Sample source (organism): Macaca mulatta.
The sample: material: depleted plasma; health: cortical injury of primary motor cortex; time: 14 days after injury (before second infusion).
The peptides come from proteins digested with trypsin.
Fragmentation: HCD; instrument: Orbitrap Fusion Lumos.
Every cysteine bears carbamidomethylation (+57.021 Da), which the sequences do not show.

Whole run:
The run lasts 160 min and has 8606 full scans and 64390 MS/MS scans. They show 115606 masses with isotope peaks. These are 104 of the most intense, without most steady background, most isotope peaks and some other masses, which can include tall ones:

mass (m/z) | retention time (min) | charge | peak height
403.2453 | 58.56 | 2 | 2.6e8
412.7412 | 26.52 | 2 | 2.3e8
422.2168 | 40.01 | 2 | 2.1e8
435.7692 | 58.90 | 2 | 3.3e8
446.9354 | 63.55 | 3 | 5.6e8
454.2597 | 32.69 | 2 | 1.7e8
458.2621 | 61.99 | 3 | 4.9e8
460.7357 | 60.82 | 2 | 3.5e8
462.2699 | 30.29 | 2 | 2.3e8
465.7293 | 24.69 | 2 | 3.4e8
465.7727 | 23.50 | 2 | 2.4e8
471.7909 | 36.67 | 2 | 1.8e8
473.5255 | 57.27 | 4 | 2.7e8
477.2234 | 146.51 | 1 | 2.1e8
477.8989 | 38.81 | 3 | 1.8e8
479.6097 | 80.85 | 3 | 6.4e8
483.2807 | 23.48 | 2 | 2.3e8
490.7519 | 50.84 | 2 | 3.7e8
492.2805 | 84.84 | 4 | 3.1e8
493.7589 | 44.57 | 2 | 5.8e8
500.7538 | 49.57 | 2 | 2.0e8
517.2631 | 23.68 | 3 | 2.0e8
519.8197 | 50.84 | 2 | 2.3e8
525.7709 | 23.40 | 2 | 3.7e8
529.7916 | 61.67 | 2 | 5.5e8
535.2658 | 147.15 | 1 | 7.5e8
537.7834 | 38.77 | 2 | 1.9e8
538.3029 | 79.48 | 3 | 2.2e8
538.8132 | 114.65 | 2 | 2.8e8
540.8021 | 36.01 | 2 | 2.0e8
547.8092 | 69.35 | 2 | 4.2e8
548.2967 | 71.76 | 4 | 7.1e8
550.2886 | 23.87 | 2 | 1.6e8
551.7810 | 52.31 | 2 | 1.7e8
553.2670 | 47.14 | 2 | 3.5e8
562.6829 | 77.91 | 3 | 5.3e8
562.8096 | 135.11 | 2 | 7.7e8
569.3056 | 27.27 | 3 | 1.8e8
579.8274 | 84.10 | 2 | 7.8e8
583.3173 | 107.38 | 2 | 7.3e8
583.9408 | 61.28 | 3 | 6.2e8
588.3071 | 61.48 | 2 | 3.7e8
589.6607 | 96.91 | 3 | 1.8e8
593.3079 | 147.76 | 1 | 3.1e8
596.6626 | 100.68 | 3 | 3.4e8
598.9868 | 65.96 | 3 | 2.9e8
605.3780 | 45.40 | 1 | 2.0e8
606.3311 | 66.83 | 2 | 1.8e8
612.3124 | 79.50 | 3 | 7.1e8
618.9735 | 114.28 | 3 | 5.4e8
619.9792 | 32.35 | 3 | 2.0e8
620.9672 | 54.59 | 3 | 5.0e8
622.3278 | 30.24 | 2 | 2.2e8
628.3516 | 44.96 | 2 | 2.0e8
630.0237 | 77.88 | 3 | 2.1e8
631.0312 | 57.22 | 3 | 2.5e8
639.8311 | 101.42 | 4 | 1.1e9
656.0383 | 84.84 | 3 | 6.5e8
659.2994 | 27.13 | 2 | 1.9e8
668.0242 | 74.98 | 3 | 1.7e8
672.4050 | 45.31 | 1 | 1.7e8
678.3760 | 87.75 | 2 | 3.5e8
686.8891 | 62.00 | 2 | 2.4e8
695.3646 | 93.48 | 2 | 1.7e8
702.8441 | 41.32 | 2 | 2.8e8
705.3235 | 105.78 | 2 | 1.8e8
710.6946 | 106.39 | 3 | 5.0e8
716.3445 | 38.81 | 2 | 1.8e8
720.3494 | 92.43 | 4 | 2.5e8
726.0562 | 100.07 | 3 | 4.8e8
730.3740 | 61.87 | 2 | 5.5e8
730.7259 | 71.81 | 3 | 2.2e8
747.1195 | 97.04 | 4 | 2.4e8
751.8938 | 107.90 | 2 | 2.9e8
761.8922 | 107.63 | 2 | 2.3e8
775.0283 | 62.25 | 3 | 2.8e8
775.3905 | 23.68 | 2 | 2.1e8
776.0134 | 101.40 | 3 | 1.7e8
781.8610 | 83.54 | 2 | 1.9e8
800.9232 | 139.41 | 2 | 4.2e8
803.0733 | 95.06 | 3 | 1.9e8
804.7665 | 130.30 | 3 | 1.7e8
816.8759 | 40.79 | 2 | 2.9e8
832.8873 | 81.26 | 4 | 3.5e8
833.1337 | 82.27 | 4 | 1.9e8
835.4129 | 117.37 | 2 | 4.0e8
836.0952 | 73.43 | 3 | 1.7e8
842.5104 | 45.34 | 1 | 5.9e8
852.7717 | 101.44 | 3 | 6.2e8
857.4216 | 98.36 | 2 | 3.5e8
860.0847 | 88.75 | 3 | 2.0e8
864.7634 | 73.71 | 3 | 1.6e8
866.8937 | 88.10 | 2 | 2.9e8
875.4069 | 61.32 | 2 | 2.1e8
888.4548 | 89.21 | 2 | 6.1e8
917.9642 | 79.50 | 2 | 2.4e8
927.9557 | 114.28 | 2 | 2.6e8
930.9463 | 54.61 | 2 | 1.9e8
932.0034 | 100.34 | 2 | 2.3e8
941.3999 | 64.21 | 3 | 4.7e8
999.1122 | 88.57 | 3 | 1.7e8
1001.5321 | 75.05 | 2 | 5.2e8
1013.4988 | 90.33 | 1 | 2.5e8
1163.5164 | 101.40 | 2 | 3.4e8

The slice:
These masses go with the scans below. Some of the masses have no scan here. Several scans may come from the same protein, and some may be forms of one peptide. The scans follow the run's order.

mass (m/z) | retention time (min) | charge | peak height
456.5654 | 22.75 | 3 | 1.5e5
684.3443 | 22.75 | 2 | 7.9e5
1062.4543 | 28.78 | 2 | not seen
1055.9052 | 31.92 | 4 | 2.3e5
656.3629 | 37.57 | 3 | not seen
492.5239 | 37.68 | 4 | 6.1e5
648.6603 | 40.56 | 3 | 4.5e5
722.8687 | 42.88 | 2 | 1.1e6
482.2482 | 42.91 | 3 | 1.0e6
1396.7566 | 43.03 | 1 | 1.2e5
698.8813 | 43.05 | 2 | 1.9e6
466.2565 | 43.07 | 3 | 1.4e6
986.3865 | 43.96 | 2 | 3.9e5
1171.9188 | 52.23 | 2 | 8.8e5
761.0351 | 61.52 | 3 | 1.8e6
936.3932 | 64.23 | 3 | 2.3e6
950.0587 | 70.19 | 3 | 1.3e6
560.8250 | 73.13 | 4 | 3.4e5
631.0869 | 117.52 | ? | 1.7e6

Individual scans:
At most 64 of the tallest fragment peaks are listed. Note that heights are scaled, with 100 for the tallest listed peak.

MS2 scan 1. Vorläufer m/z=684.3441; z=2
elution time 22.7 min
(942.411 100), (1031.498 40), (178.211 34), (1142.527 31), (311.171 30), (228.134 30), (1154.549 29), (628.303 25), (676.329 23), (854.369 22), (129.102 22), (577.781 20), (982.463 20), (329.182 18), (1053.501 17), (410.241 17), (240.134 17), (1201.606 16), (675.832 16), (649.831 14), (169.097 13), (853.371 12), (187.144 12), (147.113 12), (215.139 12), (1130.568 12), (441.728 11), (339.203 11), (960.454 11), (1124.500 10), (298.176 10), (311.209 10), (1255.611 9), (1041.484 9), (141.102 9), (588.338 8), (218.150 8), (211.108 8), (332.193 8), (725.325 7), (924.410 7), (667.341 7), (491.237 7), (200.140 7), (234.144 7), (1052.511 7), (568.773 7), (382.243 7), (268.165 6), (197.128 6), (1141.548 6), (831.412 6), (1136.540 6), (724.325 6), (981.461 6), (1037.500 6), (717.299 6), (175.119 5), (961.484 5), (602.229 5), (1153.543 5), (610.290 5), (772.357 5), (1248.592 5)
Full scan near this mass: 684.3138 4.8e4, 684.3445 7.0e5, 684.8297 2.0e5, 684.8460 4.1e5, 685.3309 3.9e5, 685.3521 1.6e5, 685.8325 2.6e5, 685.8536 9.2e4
Interpretation: ITTAKENYDNAK
Confidence in the match: confident, 99%
Source protein: Attractin (ATRN, F6X837)
Assigned peaks:
| m/z | ion |
|---|---|
| 147.113 | y1 |
| 218.150 | y2 |
| 332.193 | y3 |
| 610.290 | y5 |
| 724.325 | y6 |
| 853.371 | y7 |
| 981.461 | y8 |
| 491.237 | y8++ |
| 1052.511 | y9 |
| 1153.543 | y10 |
| 215.139 | b2 |
| 129.102 | y1-H2O |
| 200.140 | y2-H2O |
| 568.773 | y10-NH3++ |
| 197.128 | b2-H2O |
| 298.176 | b3-H2O |
| 187.144 | a2 |
| 675.832 | parent-NH3++ |
| 676.329 | parent-NH3++ 13C |

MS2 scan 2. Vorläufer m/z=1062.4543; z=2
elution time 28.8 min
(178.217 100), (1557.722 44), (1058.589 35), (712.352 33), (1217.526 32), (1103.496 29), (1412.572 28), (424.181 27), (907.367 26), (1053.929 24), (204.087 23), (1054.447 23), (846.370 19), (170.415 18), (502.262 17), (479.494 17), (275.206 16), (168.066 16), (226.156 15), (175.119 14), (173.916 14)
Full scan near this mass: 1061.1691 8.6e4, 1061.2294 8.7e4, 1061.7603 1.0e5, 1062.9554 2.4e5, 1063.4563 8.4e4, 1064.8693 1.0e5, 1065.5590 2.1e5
Interpretation: YENCPKDNPMYYCNKK
Confidence in the match: fairly confident, 90%
Source protein: Attractin (ATRN, F6X837)
Assigned peaks:
| m/z | ion |
|---|---|
| 275.206 | y2 |
| 712.352 | y5 |
| 1103.496 | y8 |
| 1217.526 | y9 |
| 1557.722 | y12 |
| 907.367 | b7 |
| 1412.572 | b11 |
| 1053.929 | parent-NH3++ |
| 226.156 | int(PK) |

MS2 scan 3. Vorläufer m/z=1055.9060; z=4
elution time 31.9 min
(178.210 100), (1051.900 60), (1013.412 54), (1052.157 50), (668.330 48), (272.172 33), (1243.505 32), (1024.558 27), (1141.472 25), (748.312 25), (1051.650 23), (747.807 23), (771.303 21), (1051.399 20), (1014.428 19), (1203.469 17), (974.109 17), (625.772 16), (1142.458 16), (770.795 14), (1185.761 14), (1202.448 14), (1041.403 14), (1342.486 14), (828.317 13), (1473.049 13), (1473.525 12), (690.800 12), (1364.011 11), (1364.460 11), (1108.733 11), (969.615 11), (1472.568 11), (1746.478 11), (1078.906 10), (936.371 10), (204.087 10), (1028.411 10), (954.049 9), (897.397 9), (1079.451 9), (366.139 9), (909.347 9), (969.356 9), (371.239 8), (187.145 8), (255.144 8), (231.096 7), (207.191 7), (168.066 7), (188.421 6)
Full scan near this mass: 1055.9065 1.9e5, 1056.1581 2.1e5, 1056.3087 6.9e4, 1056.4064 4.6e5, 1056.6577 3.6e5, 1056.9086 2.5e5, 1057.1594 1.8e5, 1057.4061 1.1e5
Interpretation: TLDHDRCDQHTDCYSCTANTNDCHWCNDHCVPR
Confidence in the match: fairly confident, 90%
Source protein: Attractin (ATRN, F6X837)
Assigned peaks:
| m/z | ion |
|---|---|
| 272.172 | y2 |
| 371.239 | y3 |
| 668.330 | y5 |
| 897.397 | y7 |
| 1243.505 | y9 |
| 690.800 | y10++ |
| 770.795 | y11++ |
| 828.317 | y12++ |
| 1028.411 | y16++ |
| 1078.906 | y17++ |
| 1202.448 | y19++ |
| 1364.011 | y21++ |
| 1013.412 | b8 |
| 1141.472 | b9 |
| 747.807 | b12++ |
| 909.347 | b14++ |
| 1108.733 | b26+++ |
| 255.144 | y2-NH3 |
| 187.145 | a2 |
| 1051.399 | parent-H2O++++ |
| 1051.650 | parent-NH3++++ |
| 748.312 | b12++ 13C |
| 771.303 | y11++ 13C |
| 1051.900 | parent-NH3++++ 13C |
| 1052.157 | parent-NH3++++ 13C2 |

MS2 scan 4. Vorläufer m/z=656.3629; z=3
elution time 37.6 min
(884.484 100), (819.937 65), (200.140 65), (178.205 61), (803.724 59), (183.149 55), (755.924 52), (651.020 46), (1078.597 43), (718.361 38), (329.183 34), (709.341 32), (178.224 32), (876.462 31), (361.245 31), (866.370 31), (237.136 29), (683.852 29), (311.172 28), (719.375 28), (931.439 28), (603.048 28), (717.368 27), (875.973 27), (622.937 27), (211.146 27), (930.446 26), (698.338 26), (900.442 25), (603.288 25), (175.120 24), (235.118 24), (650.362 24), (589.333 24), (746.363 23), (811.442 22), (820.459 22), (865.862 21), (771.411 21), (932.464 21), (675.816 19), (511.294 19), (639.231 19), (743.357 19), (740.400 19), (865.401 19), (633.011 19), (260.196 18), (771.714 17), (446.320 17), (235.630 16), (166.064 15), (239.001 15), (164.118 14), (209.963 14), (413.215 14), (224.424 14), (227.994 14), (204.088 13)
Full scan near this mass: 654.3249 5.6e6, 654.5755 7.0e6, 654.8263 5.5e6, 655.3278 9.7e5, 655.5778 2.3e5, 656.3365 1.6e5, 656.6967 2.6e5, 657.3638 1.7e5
Interpretation: AKEQYAVVGHSSHIVTLK
Confidence in the match: fairly confident, 90%
Source protein: Attractin (ATRN, F6X837)
Assigned peaks:
| m/z | ion |
|---|---|
| 260.196 | y2 |
| 361.245 | y3 |
| 511.294 | y9++ |
| 1078.597 | y10 |
| 589.333 | y11++ |
| 755.924 | y14++ |
| 884.484 | y16++ |
| 200.140 | b2 |
| 329.183 | b3 |
| 811.442 | y15-NH3++ |
| 875.973 | y16-NH3++ |
| 311.172 | b3-H2O |
| 603.288 | b5-NH3 |
| 650.362 | parent-H2O+++ |

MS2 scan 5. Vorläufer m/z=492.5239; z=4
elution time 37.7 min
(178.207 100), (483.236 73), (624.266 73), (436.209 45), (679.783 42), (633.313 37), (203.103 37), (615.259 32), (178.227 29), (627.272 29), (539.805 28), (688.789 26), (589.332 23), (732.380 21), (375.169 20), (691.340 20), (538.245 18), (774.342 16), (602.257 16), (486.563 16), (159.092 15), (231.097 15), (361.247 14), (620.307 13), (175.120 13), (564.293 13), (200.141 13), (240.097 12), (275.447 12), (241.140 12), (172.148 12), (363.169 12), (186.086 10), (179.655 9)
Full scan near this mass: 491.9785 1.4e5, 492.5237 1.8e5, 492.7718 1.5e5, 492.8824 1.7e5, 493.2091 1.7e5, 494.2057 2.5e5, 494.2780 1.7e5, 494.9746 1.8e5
The same neutral mass as scan 4, at another charge and at about the same time. Shared peaks include scan 4's b2, y3 and y11++.
Interpretation: AKEQYAVVGHSSHIVTLK
Confidence in the match: fairly confident, 90%
Source protein: Attractin (ATRN, F6X837)
Assigned peaks:
| m/z | ion |
|---|---|
| 361.247 | y3 |
| 539.805 | y10++ |
| 589.332 | y11++ |
| 200.141 | b2 |
| 620.307 | b5 |
| 691.340 | b6 |

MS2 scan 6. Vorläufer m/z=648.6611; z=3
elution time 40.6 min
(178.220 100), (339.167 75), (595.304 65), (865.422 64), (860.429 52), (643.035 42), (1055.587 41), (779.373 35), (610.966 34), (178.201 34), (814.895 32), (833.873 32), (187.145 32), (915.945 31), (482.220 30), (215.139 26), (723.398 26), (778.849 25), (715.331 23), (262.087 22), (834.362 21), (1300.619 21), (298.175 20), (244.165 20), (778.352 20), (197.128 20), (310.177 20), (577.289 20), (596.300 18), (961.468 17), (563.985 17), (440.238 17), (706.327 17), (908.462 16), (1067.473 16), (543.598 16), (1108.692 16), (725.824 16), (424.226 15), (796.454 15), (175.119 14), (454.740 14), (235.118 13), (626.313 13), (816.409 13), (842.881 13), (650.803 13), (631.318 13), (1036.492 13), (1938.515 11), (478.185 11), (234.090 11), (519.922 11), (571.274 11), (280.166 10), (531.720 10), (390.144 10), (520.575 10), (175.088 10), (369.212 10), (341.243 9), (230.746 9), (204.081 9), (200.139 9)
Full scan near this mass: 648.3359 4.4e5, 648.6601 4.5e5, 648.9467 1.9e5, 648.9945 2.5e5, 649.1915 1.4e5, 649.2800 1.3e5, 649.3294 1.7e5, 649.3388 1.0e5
Against scan 1, this peptide measures about 576.29 Da heavier. Recurring here: that scan's b2. Shifted by that mass, divided by the ion's charge: scan 1's y1 to 723.398 (y5 here), y6 to 1300.619 (y10 here), y8++ to 779.373 (y12++ here).
Interpretation: ITTAKENYDNAKLFCR
Confidence in the match: confident, 99%
Source protein: Attractin (ATRN, F6X837)
Assigned peaks:
| m/z | ion |
|---|---|
| 175.119 | y1 |
| 482.220 | y3 |
| 595.304 | y4 |
| 723.398 | y5 |
| 454.740 | y7++ |
| 1300.619 | y10 |
| 650.803 | y10++ |
| 715.331 | y11++ |
| 779.373 | y12++ |
| 814.895 | y13++ |
| 543.598 | y13+++ |
| 865.422 | y14++ |
| 915.945 | y15++ |
| 610.966 | y15+++ |
| 215.139 | b2 |
| 1036.492 | b9 |
| 577.289 | y4-H2O |
| 706.327 | y11-H2O++ |
| 197.128 | b2-H2O |
| 298.175 | b3-H2O |
| 369.212 | b4-H2O |
| 187.145 | a2 |
Probable co-eluting peptide: TCQSWSSM[+15.9949]TPHWHQR (3+), giving b2 262.087, b3 390.144, y3 440.238, y4 626.313, y6 860.429

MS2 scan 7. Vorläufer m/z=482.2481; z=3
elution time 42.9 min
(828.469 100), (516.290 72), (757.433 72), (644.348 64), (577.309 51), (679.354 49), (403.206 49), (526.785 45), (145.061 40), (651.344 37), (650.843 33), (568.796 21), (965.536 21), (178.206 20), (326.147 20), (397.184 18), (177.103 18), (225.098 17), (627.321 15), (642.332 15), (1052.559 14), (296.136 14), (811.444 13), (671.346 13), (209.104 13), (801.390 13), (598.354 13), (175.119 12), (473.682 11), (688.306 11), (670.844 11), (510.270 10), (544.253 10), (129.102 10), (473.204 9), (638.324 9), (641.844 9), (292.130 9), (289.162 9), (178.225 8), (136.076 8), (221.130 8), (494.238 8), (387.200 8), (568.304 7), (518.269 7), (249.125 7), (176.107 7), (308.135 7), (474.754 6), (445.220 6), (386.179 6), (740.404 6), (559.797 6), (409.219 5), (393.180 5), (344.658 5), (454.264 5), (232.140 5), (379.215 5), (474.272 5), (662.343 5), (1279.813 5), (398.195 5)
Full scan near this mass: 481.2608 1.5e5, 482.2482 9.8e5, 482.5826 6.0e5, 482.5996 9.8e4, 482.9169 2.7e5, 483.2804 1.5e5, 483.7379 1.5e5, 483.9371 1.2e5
Interpretation: SGFTSHALQLNNR
Confidence in the match: leaning, 75%
Not ruled out: another sequence or form [doubtful, 25%]
Assigned peaks:
| m/z | ion |
|---|---|
| 175.119 | y1 |
| 289.162 | y2 |
| 403.206 | y3 |
| 516.290 | y4 |
| 644.348 | y5 |
| 757.433 | y6 |
| 828.469 | y7 |
| 965.536 | y8 |
| 1052.559 | y9 |
| 526.785 | y9++ |
| 577.309 | y10++ |
| 650.843 | y11++ |
| 679.354 | y12++ |
| 145.061 | b2 |
| 292.130 | b3 |
| 393.180 | b4 |
| 688.306 | b7 |
| 344.658 | b7++ |
| 801.390 | b8 |
| 386.179 | y3-NH3 |
| 627.321 | y5-NH3 |
| 740.404 | y6-NH3 |
| 811.444 | y7-NH3 |
| 474.754 | y8-NH3++ |
| 518.269 | y9-NH3++ |
| 568.304 | y10-H2O++ |
| 568.796 | y10-NH3++ |
| 642.332 | y11-NH3++ |
| 670.844 | y12-NH3++ |
| 209.104 | int(HA) |
| 221.130 | int(FT-CO) |
| 225.098 | int(SH) |
| 249.125 | int(FT) |
| 296.136 | int(SHA) |
| 308.135 | int(TSH-H2O) |
| 326.147 | int(TSH) |
| 397.184 | int(TSHA) |
| 409.219 | int(SHAL) |
| 651.344 | y11++ 13C |
| 671.346 | y12-NH3++ 13C |

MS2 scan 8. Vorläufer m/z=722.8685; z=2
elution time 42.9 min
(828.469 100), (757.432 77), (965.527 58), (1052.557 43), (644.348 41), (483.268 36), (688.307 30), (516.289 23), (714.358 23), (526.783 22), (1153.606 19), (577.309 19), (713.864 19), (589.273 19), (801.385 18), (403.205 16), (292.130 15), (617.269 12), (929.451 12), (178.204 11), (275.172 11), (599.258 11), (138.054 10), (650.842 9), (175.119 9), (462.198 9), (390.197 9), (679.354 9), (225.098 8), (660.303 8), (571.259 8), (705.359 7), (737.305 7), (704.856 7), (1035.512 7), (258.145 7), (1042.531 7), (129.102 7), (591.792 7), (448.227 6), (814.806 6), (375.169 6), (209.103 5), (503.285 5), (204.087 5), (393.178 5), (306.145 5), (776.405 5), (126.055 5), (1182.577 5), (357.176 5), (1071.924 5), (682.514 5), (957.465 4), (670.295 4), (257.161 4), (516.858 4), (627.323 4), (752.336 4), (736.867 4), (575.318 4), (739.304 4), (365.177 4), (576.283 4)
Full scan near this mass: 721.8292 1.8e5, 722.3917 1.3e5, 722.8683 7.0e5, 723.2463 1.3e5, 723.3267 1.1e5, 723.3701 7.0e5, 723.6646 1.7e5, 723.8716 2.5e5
Interpretation: SGFTSHALQLNNR
Confidence in the match: leaning, 75%
Not ruled out: another sequence or form [doubtful, 25%]
Assigned peaks:
| m/z | ion |
|---|---|
| 175.119 | y1 |
| 403.205 | y3 |
| 516.289 | y4 |
| 644.348 | y5 |
| 757.432 | y6 |
| 828.469 | y7 |
| 965.527 | y8 |
| 483.268 | y8++ |
| 1052.557 | y9 |
| 526.783 | y9++ |
| 1153.606 | y10 |
| 577.309 | y10++ |
| 650.842 | y11++ |
| 679.354 | y12++ |
| 292.130 | b3 |
| 393.178 | b4 |
| 617.269 | b6 |
| 688.307 | b7 |
| 801.385 | b8 |
| 929.451 | b9 |
| 1042.531 | b10 |
| 627.323 | y5-NH3 |
| 375.169 | b4-H2O |
| 462.198 | b5-H2O |
| 599.258 | b6-H2O |
| 670.295 | b7-H2O |
| 589.273 | a6 |
| 713.864 | parent-H2O++ |
| 714.358 | parent-NH3++ |
| 209.103 | int(HA) |
| 225.098 | int(SH) |
| 306.145 | int(GFT) |

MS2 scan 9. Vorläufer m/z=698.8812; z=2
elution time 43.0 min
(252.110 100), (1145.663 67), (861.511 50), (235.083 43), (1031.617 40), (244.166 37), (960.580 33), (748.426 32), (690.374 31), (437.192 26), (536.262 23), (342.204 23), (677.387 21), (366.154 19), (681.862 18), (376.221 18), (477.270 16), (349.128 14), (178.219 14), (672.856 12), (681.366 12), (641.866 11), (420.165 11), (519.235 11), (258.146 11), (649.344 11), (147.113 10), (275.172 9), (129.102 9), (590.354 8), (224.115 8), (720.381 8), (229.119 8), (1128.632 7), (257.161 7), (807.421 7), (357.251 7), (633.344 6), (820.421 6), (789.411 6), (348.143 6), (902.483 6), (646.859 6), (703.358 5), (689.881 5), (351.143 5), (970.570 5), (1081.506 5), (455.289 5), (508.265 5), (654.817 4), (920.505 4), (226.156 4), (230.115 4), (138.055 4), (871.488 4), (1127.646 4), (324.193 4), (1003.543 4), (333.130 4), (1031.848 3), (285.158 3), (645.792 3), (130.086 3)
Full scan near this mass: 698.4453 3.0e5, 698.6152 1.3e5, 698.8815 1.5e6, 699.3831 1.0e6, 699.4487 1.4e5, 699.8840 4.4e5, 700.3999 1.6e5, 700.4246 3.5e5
Interpretation: NHNAVLASLTTQK
Confidence in the match: confident, 99%
Source protein: Attractin (ATRN, F6X837)
Assigned peaks:
| m/z | ion |
|---|---|
| 147.113 | y1 |
| 275.172 | y2 |
| 376.221 | y3 |
| 477.270 | y4 |
| 590.354 | y5 |
| 677.387 | y6 |
| 748.426 | y7 |
| 861.511 | y8 |
| 960.580 | y9 |
| 1031.617 | y10 |
| 1145.663 | y11 |
| 641.866 | y12++ |
| 252.110 | b2 |
| 366.154 | b3 |
| 437.192 | b4 |
| 536.262 | b5 |
| 649.344 | b6 |
| 720.381 | b7 |
| 807.421 | b8 |
| 920.505 | b9 |
| 129.102 | y1-H2O |
| 130.086 | y1-NH3 |
| 257.161 | y2-H2O |
| 258.146 | y2-NH3 |
| 1127.646 | y11-H2O |
| 1128.632 | y11-NH3 |
| 633.344 | y12-NH3++ |
| 235.083 | b2-NH3 |
| 348.143 | b3-H2O |
| 349.128 | b3-NH3 |
| 420.165 | b4-NH3 |
| 519.235 | b5-NH3 |
| 703.358 | b7-NH3 |
| 789.411 | b8-H2O |
| 902.483 | b9-H2O |
| 1003.543 | b10-H2O |
| 224.115 | a2 |
| 508.265 | a5 |
| 689.881 | parent-H2O++ |
| 690.374 | parent-NH3++ |
| 230.115 | int(TQ) |
| 285.158 | int(NAV) |

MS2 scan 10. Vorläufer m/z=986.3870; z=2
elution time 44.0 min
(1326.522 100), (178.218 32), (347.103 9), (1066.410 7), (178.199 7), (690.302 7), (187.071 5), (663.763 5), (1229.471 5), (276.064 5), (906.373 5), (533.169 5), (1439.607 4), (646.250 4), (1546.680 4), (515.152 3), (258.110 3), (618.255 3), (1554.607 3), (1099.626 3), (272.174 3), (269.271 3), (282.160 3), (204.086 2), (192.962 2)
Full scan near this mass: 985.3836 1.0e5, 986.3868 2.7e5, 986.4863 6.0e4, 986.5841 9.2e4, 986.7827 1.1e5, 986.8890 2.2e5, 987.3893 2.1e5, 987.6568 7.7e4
Interpretation: GEACDIPYCTDNCGSPR
Confidence in the match: confident, 99%
Source protein: Attractin (ATRN, F6X837)
Assigned peaks:
| m/z | ion |
|---|---|
| 272.174 | y2 |
| 690.302 | y6 |
| 1229.471 | y10 |
| 1326.522 | y11 |
| 663.763 | y11++ |
| 1439.607 | y12 |
| 1554.607 | y13 |
| 187.071 | b2 |
| 258.110 | b3 |
| 533.169 | b5 |
| 646.250 | b6 |
| 906.373 | b8 |
| 1066.410 | b9 |
| 515.152 | b5-H2O |
| 618.255 | a6 |
| 276.064 | int(CD) |
| 347.103 | int(ACD) |

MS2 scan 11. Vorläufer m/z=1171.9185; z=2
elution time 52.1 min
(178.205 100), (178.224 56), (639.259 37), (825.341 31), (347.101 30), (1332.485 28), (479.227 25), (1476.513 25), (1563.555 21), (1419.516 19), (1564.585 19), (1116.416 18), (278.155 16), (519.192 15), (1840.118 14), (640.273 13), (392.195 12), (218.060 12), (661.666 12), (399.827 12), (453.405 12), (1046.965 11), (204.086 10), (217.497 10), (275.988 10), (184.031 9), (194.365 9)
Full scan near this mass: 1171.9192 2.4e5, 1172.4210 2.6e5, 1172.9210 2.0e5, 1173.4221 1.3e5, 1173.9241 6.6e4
Interpretation: TACGECTSGSSECMWCSNMK
Confidence in the match: confident, 99%
Source protein: Attractin (ATRN, F6X837)
Assigned peaks:
| m/z | ion |
|---|---|
| 278.155 | y2 |
| 392.195 | y3 |
| 479.227 | y4 |
| 639.259 | y5 |
| 825.341 | y6 |
| 1116.416 | y8 |
| 1332.485 | y10 |
| 1419.516 | y11 |
| 1476.513 | y12 |
| 1563.555 | y13 |
| 519.192 | b5 |
| 218.060 | int(CG) |
| 347.101 | int(CGE) |

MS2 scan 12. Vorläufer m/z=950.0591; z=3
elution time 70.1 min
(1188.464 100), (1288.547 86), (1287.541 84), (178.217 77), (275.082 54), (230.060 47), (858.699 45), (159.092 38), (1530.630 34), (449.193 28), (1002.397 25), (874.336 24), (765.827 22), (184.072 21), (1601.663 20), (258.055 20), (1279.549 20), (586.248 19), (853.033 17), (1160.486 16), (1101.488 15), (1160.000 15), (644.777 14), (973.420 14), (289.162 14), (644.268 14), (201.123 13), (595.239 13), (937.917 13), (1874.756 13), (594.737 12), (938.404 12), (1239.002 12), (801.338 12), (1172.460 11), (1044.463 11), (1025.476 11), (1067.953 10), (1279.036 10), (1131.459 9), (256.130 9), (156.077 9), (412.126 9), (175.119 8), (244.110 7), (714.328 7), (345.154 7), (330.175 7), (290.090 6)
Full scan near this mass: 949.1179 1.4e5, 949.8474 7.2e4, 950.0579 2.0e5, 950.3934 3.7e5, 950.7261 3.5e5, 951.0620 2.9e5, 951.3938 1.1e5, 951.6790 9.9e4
Interpretation: CNPGTGQCVCLAGWVGEQCQHCGGR
Confidence in the match: confident, 99%
Source protein: Attractin (ATRN, F6X837)
Assigned peaks:
| m/z | ion |
|---|---|
| 175.119 | y1 |
| 289.162 | y3 |
| 449.193 | y4 |
| 586.248 | y5 |
| 874.336 | y7 |
| 1002.397 | y8 |
| 1131.459 | y9 |
| 1188.464 | y10 |
| 594.737 | y10++ |
| 1287.541 | y11 |
| 644.268 | y11++ |
| 1530.630 | y13 |
| 765.827 | y13++ |
| 1601.663 | y14 |
| 801.338 | y14++ |
| 1874.756 | y16 |
| 1160.000 | y20++ |
| 1239.002 | y22++ |
| 858.699 | y23+++ |
| 275.082 | b2 |
| 1279.036 | y23-NH3++ |
| 258.055 | b2-NH3 |
| 412.126 | b4-NH3 |
| 244.110 | int(GW) |
| 256.130 | int(PGT) |
| 159.092 | imm(W) |
| 595.239 | y10++ 13C |
| 1288.547 | y11 13C |

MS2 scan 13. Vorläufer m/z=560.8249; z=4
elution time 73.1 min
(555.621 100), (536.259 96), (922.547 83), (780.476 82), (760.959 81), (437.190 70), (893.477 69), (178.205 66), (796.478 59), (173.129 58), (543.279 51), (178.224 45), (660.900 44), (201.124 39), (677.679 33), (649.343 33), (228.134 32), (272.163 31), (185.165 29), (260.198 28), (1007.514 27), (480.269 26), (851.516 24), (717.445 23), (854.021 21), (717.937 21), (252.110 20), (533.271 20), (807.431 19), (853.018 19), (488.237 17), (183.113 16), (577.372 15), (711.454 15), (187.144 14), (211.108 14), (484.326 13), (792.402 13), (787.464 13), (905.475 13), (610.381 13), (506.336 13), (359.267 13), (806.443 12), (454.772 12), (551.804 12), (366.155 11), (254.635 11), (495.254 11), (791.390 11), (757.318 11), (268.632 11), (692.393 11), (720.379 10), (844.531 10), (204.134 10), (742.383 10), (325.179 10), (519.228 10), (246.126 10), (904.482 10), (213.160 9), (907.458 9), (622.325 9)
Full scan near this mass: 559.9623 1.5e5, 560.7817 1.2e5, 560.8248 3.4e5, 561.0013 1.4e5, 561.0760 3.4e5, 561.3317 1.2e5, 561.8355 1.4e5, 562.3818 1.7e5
Compared with scan 9, the neutral mass is about 843.52 Da heavier. The peaks in common include that scan's b2, b3, b4, b5, b6 and b7.
Interpretation: NHNAVLASLTTQKKVEFVLK
Confidence in the match: confident, 99%
Source protein: Attractin (ATRN, F6X837)
Assigned peaks:
| m/z | ion |
|---|---|
| 260.198 | y2 |
| 359.267 | y3 |
| 506.336 | y4 |
| 610.381 | y10++ |
| 660.900 | y11++ |
| 717.445 | y12++ |
| 760.959 | y13++ |
| 796.478 | y14++ |
| 853.018 | y15++ |
| 252.110 | b2 |
| 366.155 | b3 |
| 437.190 | b4 |
| 536.259 | b5 |
| 268.632 | b5++ |
| 649.343 | b6 |
| 325.179 | b6++ |
| 720.379 | b7 |
| 844.531 | y7-H2O |
| 787.464 | y14-H2O++ |
| 519.228 | b5-NH3 |
| 272.163 | int(LAS) |
| 484.326 | int(QKKV) |

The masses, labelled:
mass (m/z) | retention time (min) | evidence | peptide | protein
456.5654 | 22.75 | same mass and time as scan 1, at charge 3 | ITTAKENYDNAK | ATRN
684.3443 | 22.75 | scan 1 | ITTAKENYDNAK | ATRN
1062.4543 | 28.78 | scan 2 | YENCPKDNPMYYCNKK | ATRN
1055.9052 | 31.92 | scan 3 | TLDHDRCDQHTDCYSCTANTNDCHWCNDHCVPR | ATRN
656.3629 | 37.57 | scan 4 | AKEQYAVVGHSSHIVTLK | ATRN
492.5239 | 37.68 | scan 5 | AKEQYAVVGHSSHIVTLK | ATRN
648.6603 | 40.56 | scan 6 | ITTAKENYDNAKLFCR | ATRN
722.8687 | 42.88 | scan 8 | SGFTSHALQLNNR (uncertain) | -
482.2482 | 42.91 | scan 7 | SGFTSHALQLNNR (uncertain) | -
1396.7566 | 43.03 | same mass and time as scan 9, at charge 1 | NHNAVLASLTTQK | ATRN
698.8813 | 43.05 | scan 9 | NHNAVLASLTTQK | ATRN
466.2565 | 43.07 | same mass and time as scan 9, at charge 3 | NHNAVLASLTTQK | ATRN
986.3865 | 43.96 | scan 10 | GEACDIPYCTDNCGSPR | ATRN
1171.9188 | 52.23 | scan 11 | TACGECTSGSSECMWCSNMK | ATRN
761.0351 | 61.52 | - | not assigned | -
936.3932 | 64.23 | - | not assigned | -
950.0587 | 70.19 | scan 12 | CNPGTGQCVCLAGWVGEQCQHCGGR | ATRN
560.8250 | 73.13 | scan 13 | NHNAVLASLTTQKKVEFVLK | ATRN
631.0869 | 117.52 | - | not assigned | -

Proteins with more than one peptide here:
- Scans 1, 2, 3, 4, 5, 6, 9, 10, 11, 12 and 13: 10 peptides of Attractin (ATRN, F6X837). These scans cover residues 112-136, 280-296, 439-456, 699-731, 745-760, 803-838 and 938-957 of its 1430 residues.